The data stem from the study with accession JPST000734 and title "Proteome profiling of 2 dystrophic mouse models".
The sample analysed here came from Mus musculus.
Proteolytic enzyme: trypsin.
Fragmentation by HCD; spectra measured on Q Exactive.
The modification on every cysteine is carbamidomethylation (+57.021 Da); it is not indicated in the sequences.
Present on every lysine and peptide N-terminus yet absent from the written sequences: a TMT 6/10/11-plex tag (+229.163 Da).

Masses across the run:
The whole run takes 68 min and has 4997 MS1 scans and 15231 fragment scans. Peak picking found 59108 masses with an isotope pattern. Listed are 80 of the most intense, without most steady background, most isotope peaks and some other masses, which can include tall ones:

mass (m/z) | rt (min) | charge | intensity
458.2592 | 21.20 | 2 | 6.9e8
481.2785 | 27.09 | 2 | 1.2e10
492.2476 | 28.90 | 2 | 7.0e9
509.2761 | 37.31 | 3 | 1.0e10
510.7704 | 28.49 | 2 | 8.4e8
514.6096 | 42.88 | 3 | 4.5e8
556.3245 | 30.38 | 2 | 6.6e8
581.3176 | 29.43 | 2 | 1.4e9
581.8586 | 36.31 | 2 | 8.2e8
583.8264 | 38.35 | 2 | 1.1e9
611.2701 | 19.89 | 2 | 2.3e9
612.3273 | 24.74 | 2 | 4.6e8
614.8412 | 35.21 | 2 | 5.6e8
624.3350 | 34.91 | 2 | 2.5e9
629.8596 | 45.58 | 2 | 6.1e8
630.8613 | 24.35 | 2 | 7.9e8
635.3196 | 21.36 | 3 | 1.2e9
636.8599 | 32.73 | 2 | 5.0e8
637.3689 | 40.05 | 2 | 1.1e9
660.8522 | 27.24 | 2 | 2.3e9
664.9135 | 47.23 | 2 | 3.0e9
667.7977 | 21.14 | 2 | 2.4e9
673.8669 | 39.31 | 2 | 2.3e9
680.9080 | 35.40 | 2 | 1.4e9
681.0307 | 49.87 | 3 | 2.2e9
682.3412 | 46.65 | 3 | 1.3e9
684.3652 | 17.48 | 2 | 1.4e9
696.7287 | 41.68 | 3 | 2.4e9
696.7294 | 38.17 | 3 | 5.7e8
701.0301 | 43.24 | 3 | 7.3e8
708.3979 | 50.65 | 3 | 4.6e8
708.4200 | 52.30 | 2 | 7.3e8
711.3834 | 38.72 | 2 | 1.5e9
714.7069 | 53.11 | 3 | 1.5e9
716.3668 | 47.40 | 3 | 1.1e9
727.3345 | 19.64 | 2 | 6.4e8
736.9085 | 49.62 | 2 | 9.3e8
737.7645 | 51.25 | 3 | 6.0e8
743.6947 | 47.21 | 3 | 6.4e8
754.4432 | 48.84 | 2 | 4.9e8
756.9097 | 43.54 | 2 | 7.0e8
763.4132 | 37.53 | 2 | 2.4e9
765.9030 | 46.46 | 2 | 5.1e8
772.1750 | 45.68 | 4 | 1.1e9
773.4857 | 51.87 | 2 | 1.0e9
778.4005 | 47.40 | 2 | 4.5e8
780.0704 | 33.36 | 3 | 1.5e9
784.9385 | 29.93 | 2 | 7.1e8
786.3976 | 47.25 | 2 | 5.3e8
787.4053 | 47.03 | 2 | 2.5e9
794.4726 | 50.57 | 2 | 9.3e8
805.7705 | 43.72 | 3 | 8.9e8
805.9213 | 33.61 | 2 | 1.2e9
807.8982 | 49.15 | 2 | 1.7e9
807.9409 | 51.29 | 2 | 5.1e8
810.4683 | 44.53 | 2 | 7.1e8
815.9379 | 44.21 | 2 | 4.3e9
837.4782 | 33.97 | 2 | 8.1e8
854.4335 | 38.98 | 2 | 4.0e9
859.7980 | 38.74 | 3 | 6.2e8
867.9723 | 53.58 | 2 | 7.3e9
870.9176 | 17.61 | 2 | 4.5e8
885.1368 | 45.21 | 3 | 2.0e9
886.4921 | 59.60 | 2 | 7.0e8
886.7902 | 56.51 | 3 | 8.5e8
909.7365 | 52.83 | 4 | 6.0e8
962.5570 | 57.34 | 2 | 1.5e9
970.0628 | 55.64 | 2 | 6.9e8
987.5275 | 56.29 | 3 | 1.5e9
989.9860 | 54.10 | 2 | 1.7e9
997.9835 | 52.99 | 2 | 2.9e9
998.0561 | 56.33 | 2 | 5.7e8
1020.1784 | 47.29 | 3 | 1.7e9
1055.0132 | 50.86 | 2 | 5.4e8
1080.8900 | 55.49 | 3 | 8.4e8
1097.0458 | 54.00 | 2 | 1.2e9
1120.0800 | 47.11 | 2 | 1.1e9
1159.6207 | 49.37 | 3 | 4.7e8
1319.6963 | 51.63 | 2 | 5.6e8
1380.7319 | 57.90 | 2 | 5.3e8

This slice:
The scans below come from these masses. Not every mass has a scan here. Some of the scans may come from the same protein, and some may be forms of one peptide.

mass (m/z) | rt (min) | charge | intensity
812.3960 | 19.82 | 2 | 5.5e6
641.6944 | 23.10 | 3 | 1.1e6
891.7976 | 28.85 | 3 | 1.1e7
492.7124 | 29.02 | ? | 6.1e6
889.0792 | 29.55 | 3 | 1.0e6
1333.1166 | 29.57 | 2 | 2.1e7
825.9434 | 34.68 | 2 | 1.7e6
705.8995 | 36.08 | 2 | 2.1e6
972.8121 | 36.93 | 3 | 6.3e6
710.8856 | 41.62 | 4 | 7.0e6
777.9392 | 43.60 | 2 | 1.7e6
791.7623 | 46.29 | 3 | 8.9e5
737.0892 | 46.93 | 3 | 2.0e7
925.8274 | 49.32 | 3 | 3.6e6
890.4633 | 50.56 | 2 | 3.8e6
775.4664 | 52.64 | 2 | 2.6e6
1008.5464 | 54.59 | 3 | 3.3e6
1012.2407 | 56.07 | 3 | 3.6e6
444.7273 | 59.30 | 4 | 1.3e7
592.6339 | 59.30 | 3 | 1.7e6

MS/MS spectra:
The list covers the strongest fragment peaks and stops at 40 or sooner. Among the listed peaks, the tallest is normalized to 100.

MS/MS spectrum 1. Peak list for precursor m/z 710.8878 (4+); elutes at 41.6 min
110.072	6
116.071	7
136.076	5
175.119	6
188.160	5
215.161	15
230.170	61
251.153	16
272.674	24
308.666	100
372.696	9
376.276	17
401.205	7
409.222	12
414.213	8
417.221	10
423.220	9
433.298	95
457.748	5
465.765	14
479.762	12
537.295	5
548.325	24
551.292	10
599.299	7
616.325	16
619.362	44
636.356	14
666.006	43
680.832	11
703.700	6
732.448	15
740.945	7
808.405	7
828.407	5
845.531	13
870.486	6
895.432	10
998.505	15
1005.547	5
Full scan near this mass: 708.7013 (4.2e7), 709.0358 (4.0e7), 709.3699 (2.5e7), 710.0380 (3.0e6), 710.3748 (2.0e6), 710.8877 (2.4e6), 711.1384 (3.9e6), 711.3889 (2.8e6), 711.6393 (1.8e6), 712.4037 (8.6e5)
ID: RDDQTLE[+14.0157]SGDKYDIIADGK
Estimated confidence: high, 90%
Protein: Titin (Ttn, A2ASS6)
Identified fragments:
  308.666 b3++
  433.298 y2
  230.170 cleaved tag
  619.362 y4
  666.006 b13+++
  548.325 y3
  376.276 y1
  251.153 b2++
  616.325 b3
  732.448 y5
  998.505 b13++
  636.356 DKY internal
  845.531 y6
  479.762 b6++
  680.832 b10++
  551.292 b7++
  423.220 b5++
  372.696 b4++
  414.213 b5-H2O++
  401.205 LE[+14.0157]SG internal
  599.299 b3-NH3
  740.945 y9++
  870.486 y12++
  703.700 b14+++
  136.076 Imm-Y
  828.407 b5-NH3

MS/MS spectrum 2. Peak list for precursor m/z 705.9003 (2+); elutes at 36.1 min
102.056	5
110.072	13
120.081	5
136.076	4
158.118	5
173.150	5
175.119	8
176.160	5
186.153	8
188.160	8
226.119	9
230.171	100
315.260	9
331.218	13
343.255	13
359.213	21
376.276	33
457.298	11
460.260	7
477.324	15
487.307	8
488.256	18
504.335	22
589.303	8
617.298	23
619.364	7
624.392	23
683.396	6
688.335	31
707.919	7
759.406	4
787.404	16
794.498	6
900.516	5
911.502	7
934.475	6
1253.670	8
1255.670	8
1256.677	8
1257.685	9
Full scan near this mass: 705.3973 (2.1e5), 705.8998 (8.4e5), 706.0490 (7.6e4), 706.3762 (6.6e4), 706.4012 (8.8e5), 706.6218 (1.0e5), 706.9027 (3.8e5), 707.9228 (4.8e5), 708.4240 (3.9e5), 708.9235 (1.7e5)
ID: EEEAVFTK
Estimated confidence: very high, 99%
Protein: Titin (Ttn, A2ASS6)
Identified fragments:
  230.171 cleaved tag
  376.276 y1
  688.335 b4
  617.298 b3
  624.392 y3
  359.213 b1
  488.256 b2
  787.404 b5
  477.324 y2
  331.218 a1
  589.303 a3
  460.260 a2
  794.498 y5
  934.475 b6
  102.056 Imm-E
  120.081 Imm-F
  759.406 a5

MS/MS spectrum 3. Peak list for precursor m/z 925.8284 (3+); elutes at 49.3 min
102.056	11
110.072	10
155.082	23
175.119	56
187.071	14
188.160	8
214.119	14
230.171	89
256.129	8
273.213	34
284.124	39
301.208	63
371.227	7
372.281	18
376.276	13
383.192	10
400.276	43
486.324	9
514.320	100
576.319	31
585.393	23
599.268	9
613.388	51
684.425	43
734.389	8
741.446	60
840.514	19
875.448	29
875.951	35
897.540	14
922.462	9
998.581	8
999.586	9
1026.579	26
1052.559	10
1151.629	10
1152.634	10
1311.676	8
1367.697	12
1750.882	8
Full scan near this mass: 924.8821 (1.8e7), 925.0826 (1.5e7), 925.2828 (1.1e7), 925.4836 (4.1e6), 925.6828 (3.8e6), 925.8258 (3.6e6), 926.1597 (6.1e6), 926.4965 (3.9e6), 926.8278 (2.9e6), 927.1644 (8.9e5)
ID: AVNVAGVGEPGEVTDVIEM[+31.9898]KDR
Estimated confidence: high, 85%
Runners-up: other [very low, 15%]
Protein: Titin (Ttn, A2ASS6)
Identified fragments:
  514.320 b3
  230.171 cleaved tag
  301.208 b1
  741.446 b6
  175.119 y1
  613.388 b4
  400.276 b2
  684.425 b5
  284.124 GEP internal
  875.951 y13++ isotope
  273.213 a1
  576.319 y7++
  875.448 y13++
  1026.579 b9
  155.082 PG internal
  585.393 a4
  840.514 b7
  372.281 a2
  187.071 GE internal
  214.119 VN internal
  897.540 b8
  1367.697 y9
  102.056 Imm-E
  1152.634 y7 isotope
  1151.629 y7
  1052.559 y6
  383.192 VGEP internal
  999.586 a9 isotope
  486.324 a3
  599.268 PGEVTD internal
  998.581 a9

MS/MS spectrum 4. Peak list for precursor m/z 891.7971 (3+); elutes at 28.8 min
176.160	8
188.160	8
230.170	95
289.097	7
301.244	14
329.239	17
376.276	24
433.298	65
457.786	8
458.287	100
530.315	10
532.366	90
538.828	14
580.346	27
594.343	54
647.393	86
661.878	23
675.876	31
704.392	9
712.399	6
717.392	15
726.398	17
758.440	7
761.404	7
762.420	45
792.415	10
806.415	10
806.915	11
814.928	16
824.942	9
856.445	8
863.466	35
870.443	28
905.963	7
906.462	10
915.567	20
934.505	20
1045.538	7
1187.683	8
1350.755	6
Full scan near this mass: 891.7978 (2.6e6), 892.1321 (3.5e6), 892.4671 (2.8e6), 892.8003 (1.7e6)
ID: VGKGDSGQYTCQATN[+0.9840]DVGK
Estimated confidence: very high, 99%
Protein: Titin (Ttn, A2ASS6)
Identified fragments:
  458.287 b5++
  230.170 cleaved tag
  532.366 y3
  647.393 y4
  433.298 y2
  594.343 b8++
  762.420 y5
  863.466 y6
  675.876 b9++
  870.443 b12++
  376.276 y1
  934.505 y7
  915.567 b5
  726.398 b10++
  329.239 b1
  717.392 b10-H2O++
  301.244 a1
  806.915 b11++ isotope
  530.315 b7++
  906.462 b13++ isotope
  806.415 b11++
  1187.683 b8
  289.097 CQ internal
  1045.538 y8-NH3
  905.963 b13++

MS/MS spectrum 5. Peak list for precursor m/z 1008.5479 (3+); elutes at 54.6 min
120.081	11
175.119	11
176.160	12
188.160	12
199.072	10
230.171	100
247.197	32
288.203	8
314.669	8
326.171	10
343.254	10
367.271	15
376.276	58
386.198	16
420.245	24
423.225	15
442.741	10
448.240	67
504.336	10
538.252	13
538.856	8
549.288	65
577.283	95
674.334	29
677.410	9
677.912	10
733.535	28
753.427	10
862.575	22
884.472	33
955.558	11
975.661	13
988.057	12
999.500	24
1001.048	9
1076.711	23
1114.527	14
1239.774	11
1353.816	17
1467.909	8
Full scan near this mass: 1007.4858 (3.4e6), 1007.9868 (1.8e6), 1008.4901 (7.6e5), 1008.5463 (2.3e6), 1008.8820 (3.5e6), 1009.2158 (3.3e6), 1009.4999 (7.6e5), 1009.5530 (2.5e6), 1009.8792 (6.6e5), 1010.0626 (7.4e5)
ID: W[+31.9898]EPPLDDGGSEIINYTLEKK
Estimated confidence: high, 90%
Protein: Titin (Ttn, A2ASS6)
Identified fragments:
  230.171 cleaved tag
  577.283 b2
  448.240 b1
  549.288 a2
  376.276 y1
  884.472 b5
  674.334 b3
  733.535 y2
  420.245 a1
  999.500 b6
  1076.711 y5
  862.575 y3
  1353.816 y7
  423.225 PPLD internal
  367.271 y2++
  1114.527 b7
  538.252 PPLDD internal
  975.661 y4
  955.558 y13++
  1239.774 y6
  326.171 PLD internal
  677.912 y7++ isotope
  677.410 y7++
  538.856 y5++

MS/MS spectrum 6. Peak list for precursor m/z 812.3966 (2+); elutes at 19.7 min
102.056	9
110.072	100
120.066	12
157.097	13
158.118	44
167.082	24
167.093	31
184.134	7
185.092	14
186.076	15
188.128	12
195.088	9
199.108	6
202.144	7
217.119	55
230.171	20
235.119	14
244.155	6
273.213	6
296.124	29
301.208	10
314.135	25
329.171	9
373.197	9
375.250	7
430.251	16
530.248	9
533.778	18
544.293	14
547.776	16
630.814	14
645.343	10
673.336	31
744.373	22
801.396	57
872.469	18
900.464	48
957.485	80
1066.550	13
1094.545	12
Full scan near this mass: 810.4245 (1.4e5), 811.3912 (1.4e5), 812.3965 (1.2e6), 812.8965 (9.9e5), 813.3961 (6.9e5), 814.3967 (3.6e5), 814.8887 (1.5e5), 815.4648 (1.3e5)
ID: AENEAGVGHPSEPT
Estimated confidence: very high, 99%
Protein: Titin (Ttn, A2ASS6)
Identified fragments:
  110.072 Imm-H
  957.485 b8
  801.396 b6
  217.119 y2
  900.464 b7
  673.336 b4
  167.093 GH-CO internal
  296.124 PSE-H2O internal
  314.135 PSE internal
  167.082 PS-H2O internal
  744.373 b5
  230.171 cleaved tag
  872.469 a7
  547.776 b9++
  430.251 b2
  185.092 PS internal
  235.119 HP internal
  544.293 b3
  630.814 b11-H2O++
  1066.550 a9
  157.097 GV internal
  120.066 y1
  1094.545 b9
  645.343 a4
  301.208 b1
  195.088 GH internal
  530.248 y5
  102.056 y1-H2O
  273.213 a1
  199.108 y2-H2O

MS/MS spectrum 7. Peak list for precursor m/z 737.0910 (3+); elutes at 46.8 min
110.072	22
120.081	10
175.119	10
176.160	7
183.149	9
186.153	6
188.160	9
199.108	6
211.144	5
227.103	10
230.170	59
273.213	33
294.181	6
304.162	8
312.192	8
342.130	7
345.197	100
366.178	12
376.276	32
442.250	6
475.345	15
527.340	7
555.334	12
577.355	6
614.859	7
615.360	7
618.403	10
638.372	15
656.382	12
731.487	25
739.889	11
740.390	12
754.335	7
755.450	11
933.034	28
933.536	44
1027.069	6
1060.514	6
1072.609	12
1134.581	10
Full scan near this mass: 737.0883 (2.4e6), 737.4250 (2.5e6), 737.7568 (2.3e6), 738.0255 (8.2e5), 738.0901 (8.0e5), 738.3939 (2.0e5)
ID: DPITVPERPEDLE[+14.0157]VK
Estimated confidence: high, 90%
Protein: Titin (Ttn, A2ASS6)
Identified fragments:
  345.197 b1
  230.170 cleaved tag
  933.536 y14++ isotope
  376.276 y1
  933.034 y14++
  731.487 y4
  475.345 y2
  638.372 b4-H2O
  740.390 b11++ isotope
  656.382 b4
  1072.609 y7
  555.334 b3
  739.889 b11++
  755.450 b5
  227.103 PE internal
  618.403 y3
  183.149 PI-CO internal
  312.192 PIT internal
  615.360 y8++ isotope
  342.130 PED internal
  527.340 a3
  614.859 y8++
  442.250 b2
  294.181 PIT-H2O internal
  199.108 PE-CO internal
  211.144 PI internal

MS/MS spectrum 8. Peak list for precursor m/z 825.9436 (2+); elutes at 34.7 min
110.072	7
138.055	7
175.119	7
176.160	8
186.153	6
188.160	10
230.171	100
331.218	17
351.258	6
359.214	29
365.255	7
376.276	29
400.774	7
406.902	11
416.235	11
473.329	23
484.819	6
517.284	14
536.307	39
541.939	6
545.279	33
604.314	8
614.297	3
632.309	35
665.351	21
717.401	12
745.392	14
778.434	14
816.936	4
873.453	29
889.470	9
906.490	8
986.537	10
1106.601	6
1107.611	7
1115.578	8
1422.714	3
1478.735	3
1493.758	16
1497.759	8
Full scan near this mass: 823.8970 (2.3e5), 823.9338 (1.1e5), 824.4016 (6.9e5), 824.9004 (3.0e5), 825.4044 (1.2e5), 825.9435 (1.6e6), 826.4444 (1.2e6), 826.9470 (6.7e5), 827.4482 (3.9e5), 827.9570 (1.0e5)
ID: Q[+0.9840]GESIQLECK
Estimated confidence: very high, 99%
Protein: Titin (Ttn, A2ASS6)
Identified fragments:
  230.171 cleaved tag
  536.307 y2
  632.309 b4
  545.279 b3
  376.276 y1
  359.214 b1
  873.453 b6
  665.351 y3
  331.218 a1
  778.434 y4
  517.284 a3
  745.392 b5
  717.401 a5
  416.235 b2
  986.537 b7
  889.470 y5-NH3
  604.314 a4
  1115.578 b8
  906.490 y5
  1107.611 y7 isotope
  1106.601 y7
  816.936 precursor-H2O++
  614.297 b4-H2O

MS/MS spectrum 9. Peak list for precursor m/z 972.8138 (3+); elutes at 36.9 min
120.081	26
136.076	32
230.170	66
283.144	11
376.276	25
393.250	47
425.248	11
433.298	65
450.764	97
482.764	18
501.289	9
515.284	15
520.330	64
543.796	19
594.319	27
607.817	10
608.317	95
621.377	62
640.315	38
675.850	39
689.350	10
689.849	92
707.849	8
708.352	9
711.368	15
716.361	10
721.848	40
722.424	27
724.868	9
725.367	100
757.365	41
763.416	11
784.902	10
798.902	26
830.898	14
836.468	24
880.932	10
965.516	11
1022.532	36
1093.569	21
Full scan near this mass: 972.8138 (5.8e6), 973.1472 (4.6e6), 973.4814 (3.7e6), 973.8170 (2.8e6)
ID: M[+15.9949]KDDEGEYAFYAGENTTSGK
Estimated confidence: very high, 99%
Protein: Titin (Ttn, A2ASS6)
Identified fragments:
  230.170 cleaved tag
  433.298 y2
  520.330 y3
  621.377 y4
  757.365 b9++
  721.848 b8++
  640.315 b7++
  1022.532 y8
  136.076 Imm-Y
  722.424 y5
  120.081 Imm-F
  376.276 y1
  836.468 y6
  1093.569 b5
  482.764 b4++
  830.898 b10++
  425.248 b3++
  965.516 y7

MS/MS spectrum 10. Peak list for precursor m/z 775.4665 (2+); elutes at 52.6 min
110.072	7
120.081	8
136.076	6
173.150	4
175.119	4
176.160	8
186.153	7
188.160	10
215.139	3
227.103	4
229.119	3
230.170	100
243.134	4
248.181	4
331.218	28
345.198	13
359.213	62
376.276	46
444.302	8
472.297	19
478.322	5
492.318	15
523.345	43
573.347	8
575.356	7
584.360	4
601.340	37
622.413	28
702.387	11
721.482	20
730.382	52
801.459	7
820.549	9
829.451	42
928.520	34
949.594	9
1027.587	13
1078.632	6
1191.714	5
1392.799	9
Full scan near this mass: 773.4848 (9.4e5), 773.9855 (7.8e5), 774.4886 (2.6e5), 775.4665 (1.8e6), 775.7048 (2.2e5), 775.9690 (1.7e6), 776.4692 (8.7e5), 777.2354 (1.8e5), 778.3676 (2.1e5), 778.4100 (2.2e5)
ID: ELEEVVVFK
Estimated confidence: very high, 99%
Protein: Titin (Ttn, A2ASS6)
Identified fragments:
  230.170 cleaved tag
  359.213 b1
  730.382 b4
  376.276 y1
  523.345 y2
  829.451 b5
  601.340 b3
  928.520 b6
  331.218 a1
  622.413 y3
  721.482 y4
  472.297 b2
  1027.587 b7
  702.387 a4
  949.594 y6
  820.549 y5
  444.302 a2
  573.347 a3
  120.081 Imm-F
  801.459 a5
  1078.632 y7
  1191.714 y8
  243.134 LE internal
  215.139 LE-CO internal
  229.119 EV internal

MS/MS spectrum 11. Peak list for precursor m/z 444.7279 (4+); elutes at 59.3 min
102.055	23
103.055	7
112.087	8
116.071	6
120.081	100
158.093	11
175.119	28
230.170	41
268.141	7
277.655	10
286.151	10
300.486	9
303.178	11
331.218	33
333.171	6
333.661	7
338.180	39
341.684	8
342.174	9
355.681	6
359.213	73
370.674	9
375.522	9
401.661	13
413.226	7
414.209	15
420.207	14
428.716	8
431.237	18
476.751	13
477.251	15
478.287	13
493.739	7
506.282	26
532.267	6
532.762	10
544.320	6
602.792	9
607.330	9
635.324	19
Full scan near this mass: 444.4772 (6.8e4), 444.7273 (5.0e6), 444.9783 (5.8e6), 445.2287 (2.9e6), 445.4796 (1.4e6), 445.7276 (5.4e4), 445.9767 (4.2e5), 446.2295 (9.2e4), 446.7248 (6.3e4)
ID: EFEELVAFIQQR with a calcium ion in place of two protons (+37.947 Da) (unlocalised)
Estimated confidence: high, 90%
Protein: Titin (Ttn, A2ASS6)
Identified fragments:
  120.081 Imm-F
  359.213 b1
  230.170 cleaved tag
  331.218 a1
  175.119 y1
  506.282 b2
  102.055 Imm-E
  431.237 y3
  414.209 y3-NH3
  478.287 a2
  303.178 y2
  158.093 y1-NH3
  286.151 y2-NH3
  112.087 Imm-R-NH3
  413.226 y3-H2O
  544.320 y4

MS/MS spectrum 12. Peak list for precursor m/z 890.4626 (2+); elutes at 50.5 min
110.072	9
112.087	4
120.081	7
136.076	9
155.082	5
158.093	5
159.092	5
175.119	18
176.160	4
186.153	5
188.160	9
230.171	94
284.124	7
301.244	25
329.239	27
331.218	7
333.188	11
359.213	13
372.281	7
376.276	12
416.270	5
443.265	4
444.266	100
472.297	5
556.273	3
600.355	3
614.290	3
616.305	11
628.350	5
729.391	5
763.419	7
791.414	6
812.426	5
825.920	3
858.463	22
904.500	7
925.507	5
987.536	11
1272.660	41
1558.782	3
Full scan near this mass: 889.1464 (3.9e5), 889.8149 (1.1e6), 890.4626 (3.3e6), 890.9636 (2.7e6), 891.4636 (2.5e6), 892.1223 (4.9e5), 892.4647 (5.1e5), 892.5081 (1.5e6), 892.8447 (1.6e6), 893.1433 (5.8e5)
ID: VDPSYLM[+15.9949]LPGESAR
Estimated confidence: very high, 99%
Protein: Titin (Ttn, A2ASS6)
Identified fragments:
  444.266 b2
  230.171 cleaved tag
  1272.660 y12-CH4SO
  329.239 b1
  301.244 a1
  858.463 precursor-CH4SO++
  175.119 y1
  987.536 b7-CH4SO
  616.305 y6
  333.188 y3
  136.076 Imm-Y
  763.419 a5
  904.500 b6
  284.124 PGE internal
  791.414 b5
  416.270 a2
  628.350 b4
  925.507 y9-CH4SO
  158.093 y1-NH3
  812.426 y8-CH4SO
  155.082 PG internal
  729.391 y7
  112.087 Imm-R-NH3
  600.355 a4

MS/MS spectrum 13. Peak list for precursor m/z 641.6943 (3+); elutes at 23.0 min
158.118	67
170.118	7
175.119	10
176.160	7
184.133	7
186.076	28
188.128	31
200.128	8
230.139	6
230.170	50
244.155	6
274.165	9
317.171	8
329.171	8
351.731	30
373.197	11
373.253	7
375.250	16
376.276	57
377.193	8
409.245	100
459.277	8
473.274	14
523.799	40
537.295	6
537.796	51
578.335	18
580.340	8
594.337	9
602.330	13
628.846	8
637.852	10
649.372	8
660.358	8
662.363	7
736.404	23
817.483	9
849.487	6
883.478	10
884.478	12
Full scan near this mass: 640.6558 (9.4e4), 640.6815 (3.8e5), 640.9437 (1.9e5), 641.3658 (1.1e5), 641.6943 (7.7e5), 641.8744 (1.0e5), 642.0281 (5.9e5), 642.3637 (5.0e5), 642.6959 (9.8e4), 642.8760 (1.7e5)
ID: KDDQEISASDK
Estimated confidence: very high, 99%
Protein: Titin (Ttn, A2ASS6)
Identified fragments:
  409.245 b3++
  376.276 y1
  537.796 b5++
  230.170 cleaved tag
  351.731 b2++
  736.404 y5
  578.335 y3
  473.274 b4++
  637.852 b7++
  594.337 b6++
  817.483 b3
  628.846 b7-H2O++
  649.372 y4
  849.487 y6

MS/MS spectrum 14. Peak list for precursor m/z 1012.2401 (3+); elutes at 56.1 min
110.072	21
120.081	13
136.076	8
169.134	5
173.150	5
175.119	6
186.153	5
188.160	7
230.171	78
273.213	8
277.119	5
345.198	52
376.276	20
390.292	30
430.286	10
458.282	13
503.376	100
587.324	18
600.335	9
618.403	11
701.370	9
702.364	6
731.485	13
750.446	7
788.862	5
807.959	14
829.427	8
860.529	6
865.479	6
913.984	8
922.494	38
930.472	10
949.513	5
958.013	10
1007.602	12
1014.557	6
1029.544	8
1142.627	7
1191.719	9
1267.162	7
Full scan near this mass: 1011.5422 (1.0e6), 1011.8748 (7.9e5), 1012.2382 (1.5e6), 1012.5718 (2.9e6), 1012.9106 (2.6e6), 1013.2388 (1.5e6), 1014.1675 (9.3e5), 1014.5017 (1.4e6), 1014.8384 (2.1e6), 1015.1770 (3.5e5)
ID: not identified

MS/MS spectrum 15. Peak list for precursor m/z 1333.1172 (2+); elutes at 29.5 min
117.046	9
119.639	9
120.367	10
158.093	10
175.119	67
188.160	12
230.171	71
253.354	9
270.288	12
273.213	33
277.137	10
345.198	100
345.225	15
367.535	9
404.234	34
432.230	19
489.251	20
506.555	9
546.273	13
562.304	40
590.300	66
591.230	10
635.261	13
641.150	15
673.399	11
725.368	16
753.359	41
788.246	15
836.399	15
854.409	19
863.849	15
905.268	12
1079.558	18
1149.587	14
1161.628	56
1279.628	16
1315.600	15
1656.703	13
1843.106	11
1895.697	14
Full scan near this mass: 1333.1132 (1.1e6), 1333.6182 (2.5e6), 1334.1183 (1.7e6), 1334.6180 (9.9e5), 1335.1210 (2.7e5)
ID: DSGTYTCTASNEAGSSSSSAAVAVR
Estimated confidence: high, 90%
Protein: Titin (Ttn, A2ASS6)
Identified fragments:
  345.198 b1
  230.171 cleaved tag
  175.119 y1
  590.300 b4
  753.359 b5
  562.304 a4
  404.234 a2
  489.251 b3
  432.230 b2
  854.409 b6
  725.368 a5
  836.399 b6-H2O
  345.225 y3
  1149.587 y13
  673.399 y7
  158.093 y1-NH3

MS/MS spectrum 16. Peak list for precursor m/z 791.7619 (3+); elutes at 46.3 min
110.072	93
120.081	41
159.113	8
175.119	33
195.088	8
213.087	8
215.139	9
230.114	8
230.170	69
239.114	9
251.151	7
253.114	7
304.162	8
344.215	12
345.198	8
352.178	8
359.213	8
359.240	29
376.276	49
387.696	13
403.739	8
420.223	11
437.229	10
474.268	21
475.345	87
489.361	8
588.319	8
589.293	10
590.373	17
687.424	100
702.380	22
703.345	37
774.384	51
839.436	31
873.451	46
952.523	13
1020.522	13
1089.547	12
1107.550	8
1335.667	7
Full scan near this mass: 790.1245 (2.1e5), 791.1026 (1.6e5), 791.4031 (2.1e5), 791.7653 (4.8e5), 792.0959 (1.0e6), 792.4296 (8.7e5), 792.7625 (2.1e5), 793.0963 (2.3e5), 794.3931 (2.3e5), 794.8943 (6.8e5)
ID: ETQDAVFSVELTHPDVK
Estimated confidence: very high, 99%
Protein: Titin (Ttn, A2ASS6)
Identified fragments:
  687.424 y4
  110.072 Imm-H
  475.345 y2
  230.170 cleaved tag
  774.384 b5
  376.276 y1
  873.451 b6
  120.081 Imm-F
  703.345 b4
  590.373 y3
  1020.522 b7
  344.215 y4++
  1089.547 b8-H2O
  239.114 TH internal
  215.139 LT internal
  1107.550 b8
  403.739 y5-H2O++
  588.319 b3
  230.114 TQ internal
  213.087 PD internal
  359.213 b1
  1335.667 b10

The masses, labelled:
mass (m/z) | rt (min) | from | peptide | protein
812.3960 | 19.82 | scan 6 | AENEAGVGHPSEPT | Ttn
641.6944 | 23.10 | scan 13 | KDDQEISASDK | Ttn
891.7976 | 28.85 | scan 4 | VGKGDSGQYTCQATN[+0.9840]DVGK | Ttn
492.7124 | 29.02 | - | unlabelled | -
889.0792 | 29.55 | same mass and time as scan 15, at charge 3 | DSGTYTCTASNEAGSSSSSAAVAVR | Ttn
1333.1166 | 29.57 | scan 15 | DSGTYTCTASNEAGSSSSSAAVAVR | Ttn
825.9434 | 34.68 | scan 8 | Q[+0.9840]GESIQLECK | Ttn
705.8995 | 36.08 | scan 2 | EEEAVFTK | Ttn
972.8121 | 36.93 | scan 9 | M[+15.9949]KDDEGEYAFYAGENTTSGK | Ttn
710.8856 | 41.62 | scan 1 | RDDQTLE[+14.0157]SGDKYDIIADGK | Ttn
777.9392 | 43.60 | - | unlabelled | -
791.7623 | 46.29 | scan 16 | ETQDAVFSVELTHPDVK | Ttn
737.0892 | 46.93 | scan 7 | DPITVPERPEDLE[+14.0157]VK | Ttn
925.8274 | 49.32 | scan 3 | AVNVAGVGEPGEVTDVIEM[+31.9898]KDR | Ttn
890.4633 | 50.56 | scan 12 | VDPSYLM[+15.9949]LPGESAR | Ttn
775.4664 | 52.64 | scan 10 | ELEEVVVFK | Ttn
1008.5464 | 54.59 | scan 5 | W[+31.9898]EPPLDDGGSEIINYTLEKK | Ttn
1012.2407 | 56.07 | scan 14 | unlabelled | -
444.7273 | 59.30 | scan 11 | EFEELVAFIQQR plus a calcium ion in place of two protons (+37.947 Da), site not determined | Ttn
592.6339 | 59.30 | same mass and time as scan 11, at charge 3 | EFEELVAFIQQR, carrying a calcium ion in place of two protons (+37.947 Da) at an undetermined site | Ttn

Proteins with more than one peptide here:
- Scans 1, 2, 3, 4, 5, 6, 7, 8, 9, 10, 11, 12, 13, 15 and 16: 15 peptides of Titin (Ttn, A2ASS6). These scans cover residues 2601-2620, 2726-2742, 4598-4622, 4631-4644, 5598-5608, 7221-7239, 7266-7275, 9526-9537, 10777-10785, 14249-14256, 14375-14393, 16049-16062, 16611-16630, 18286-18307 and 18501-18515 of its 35213 residues.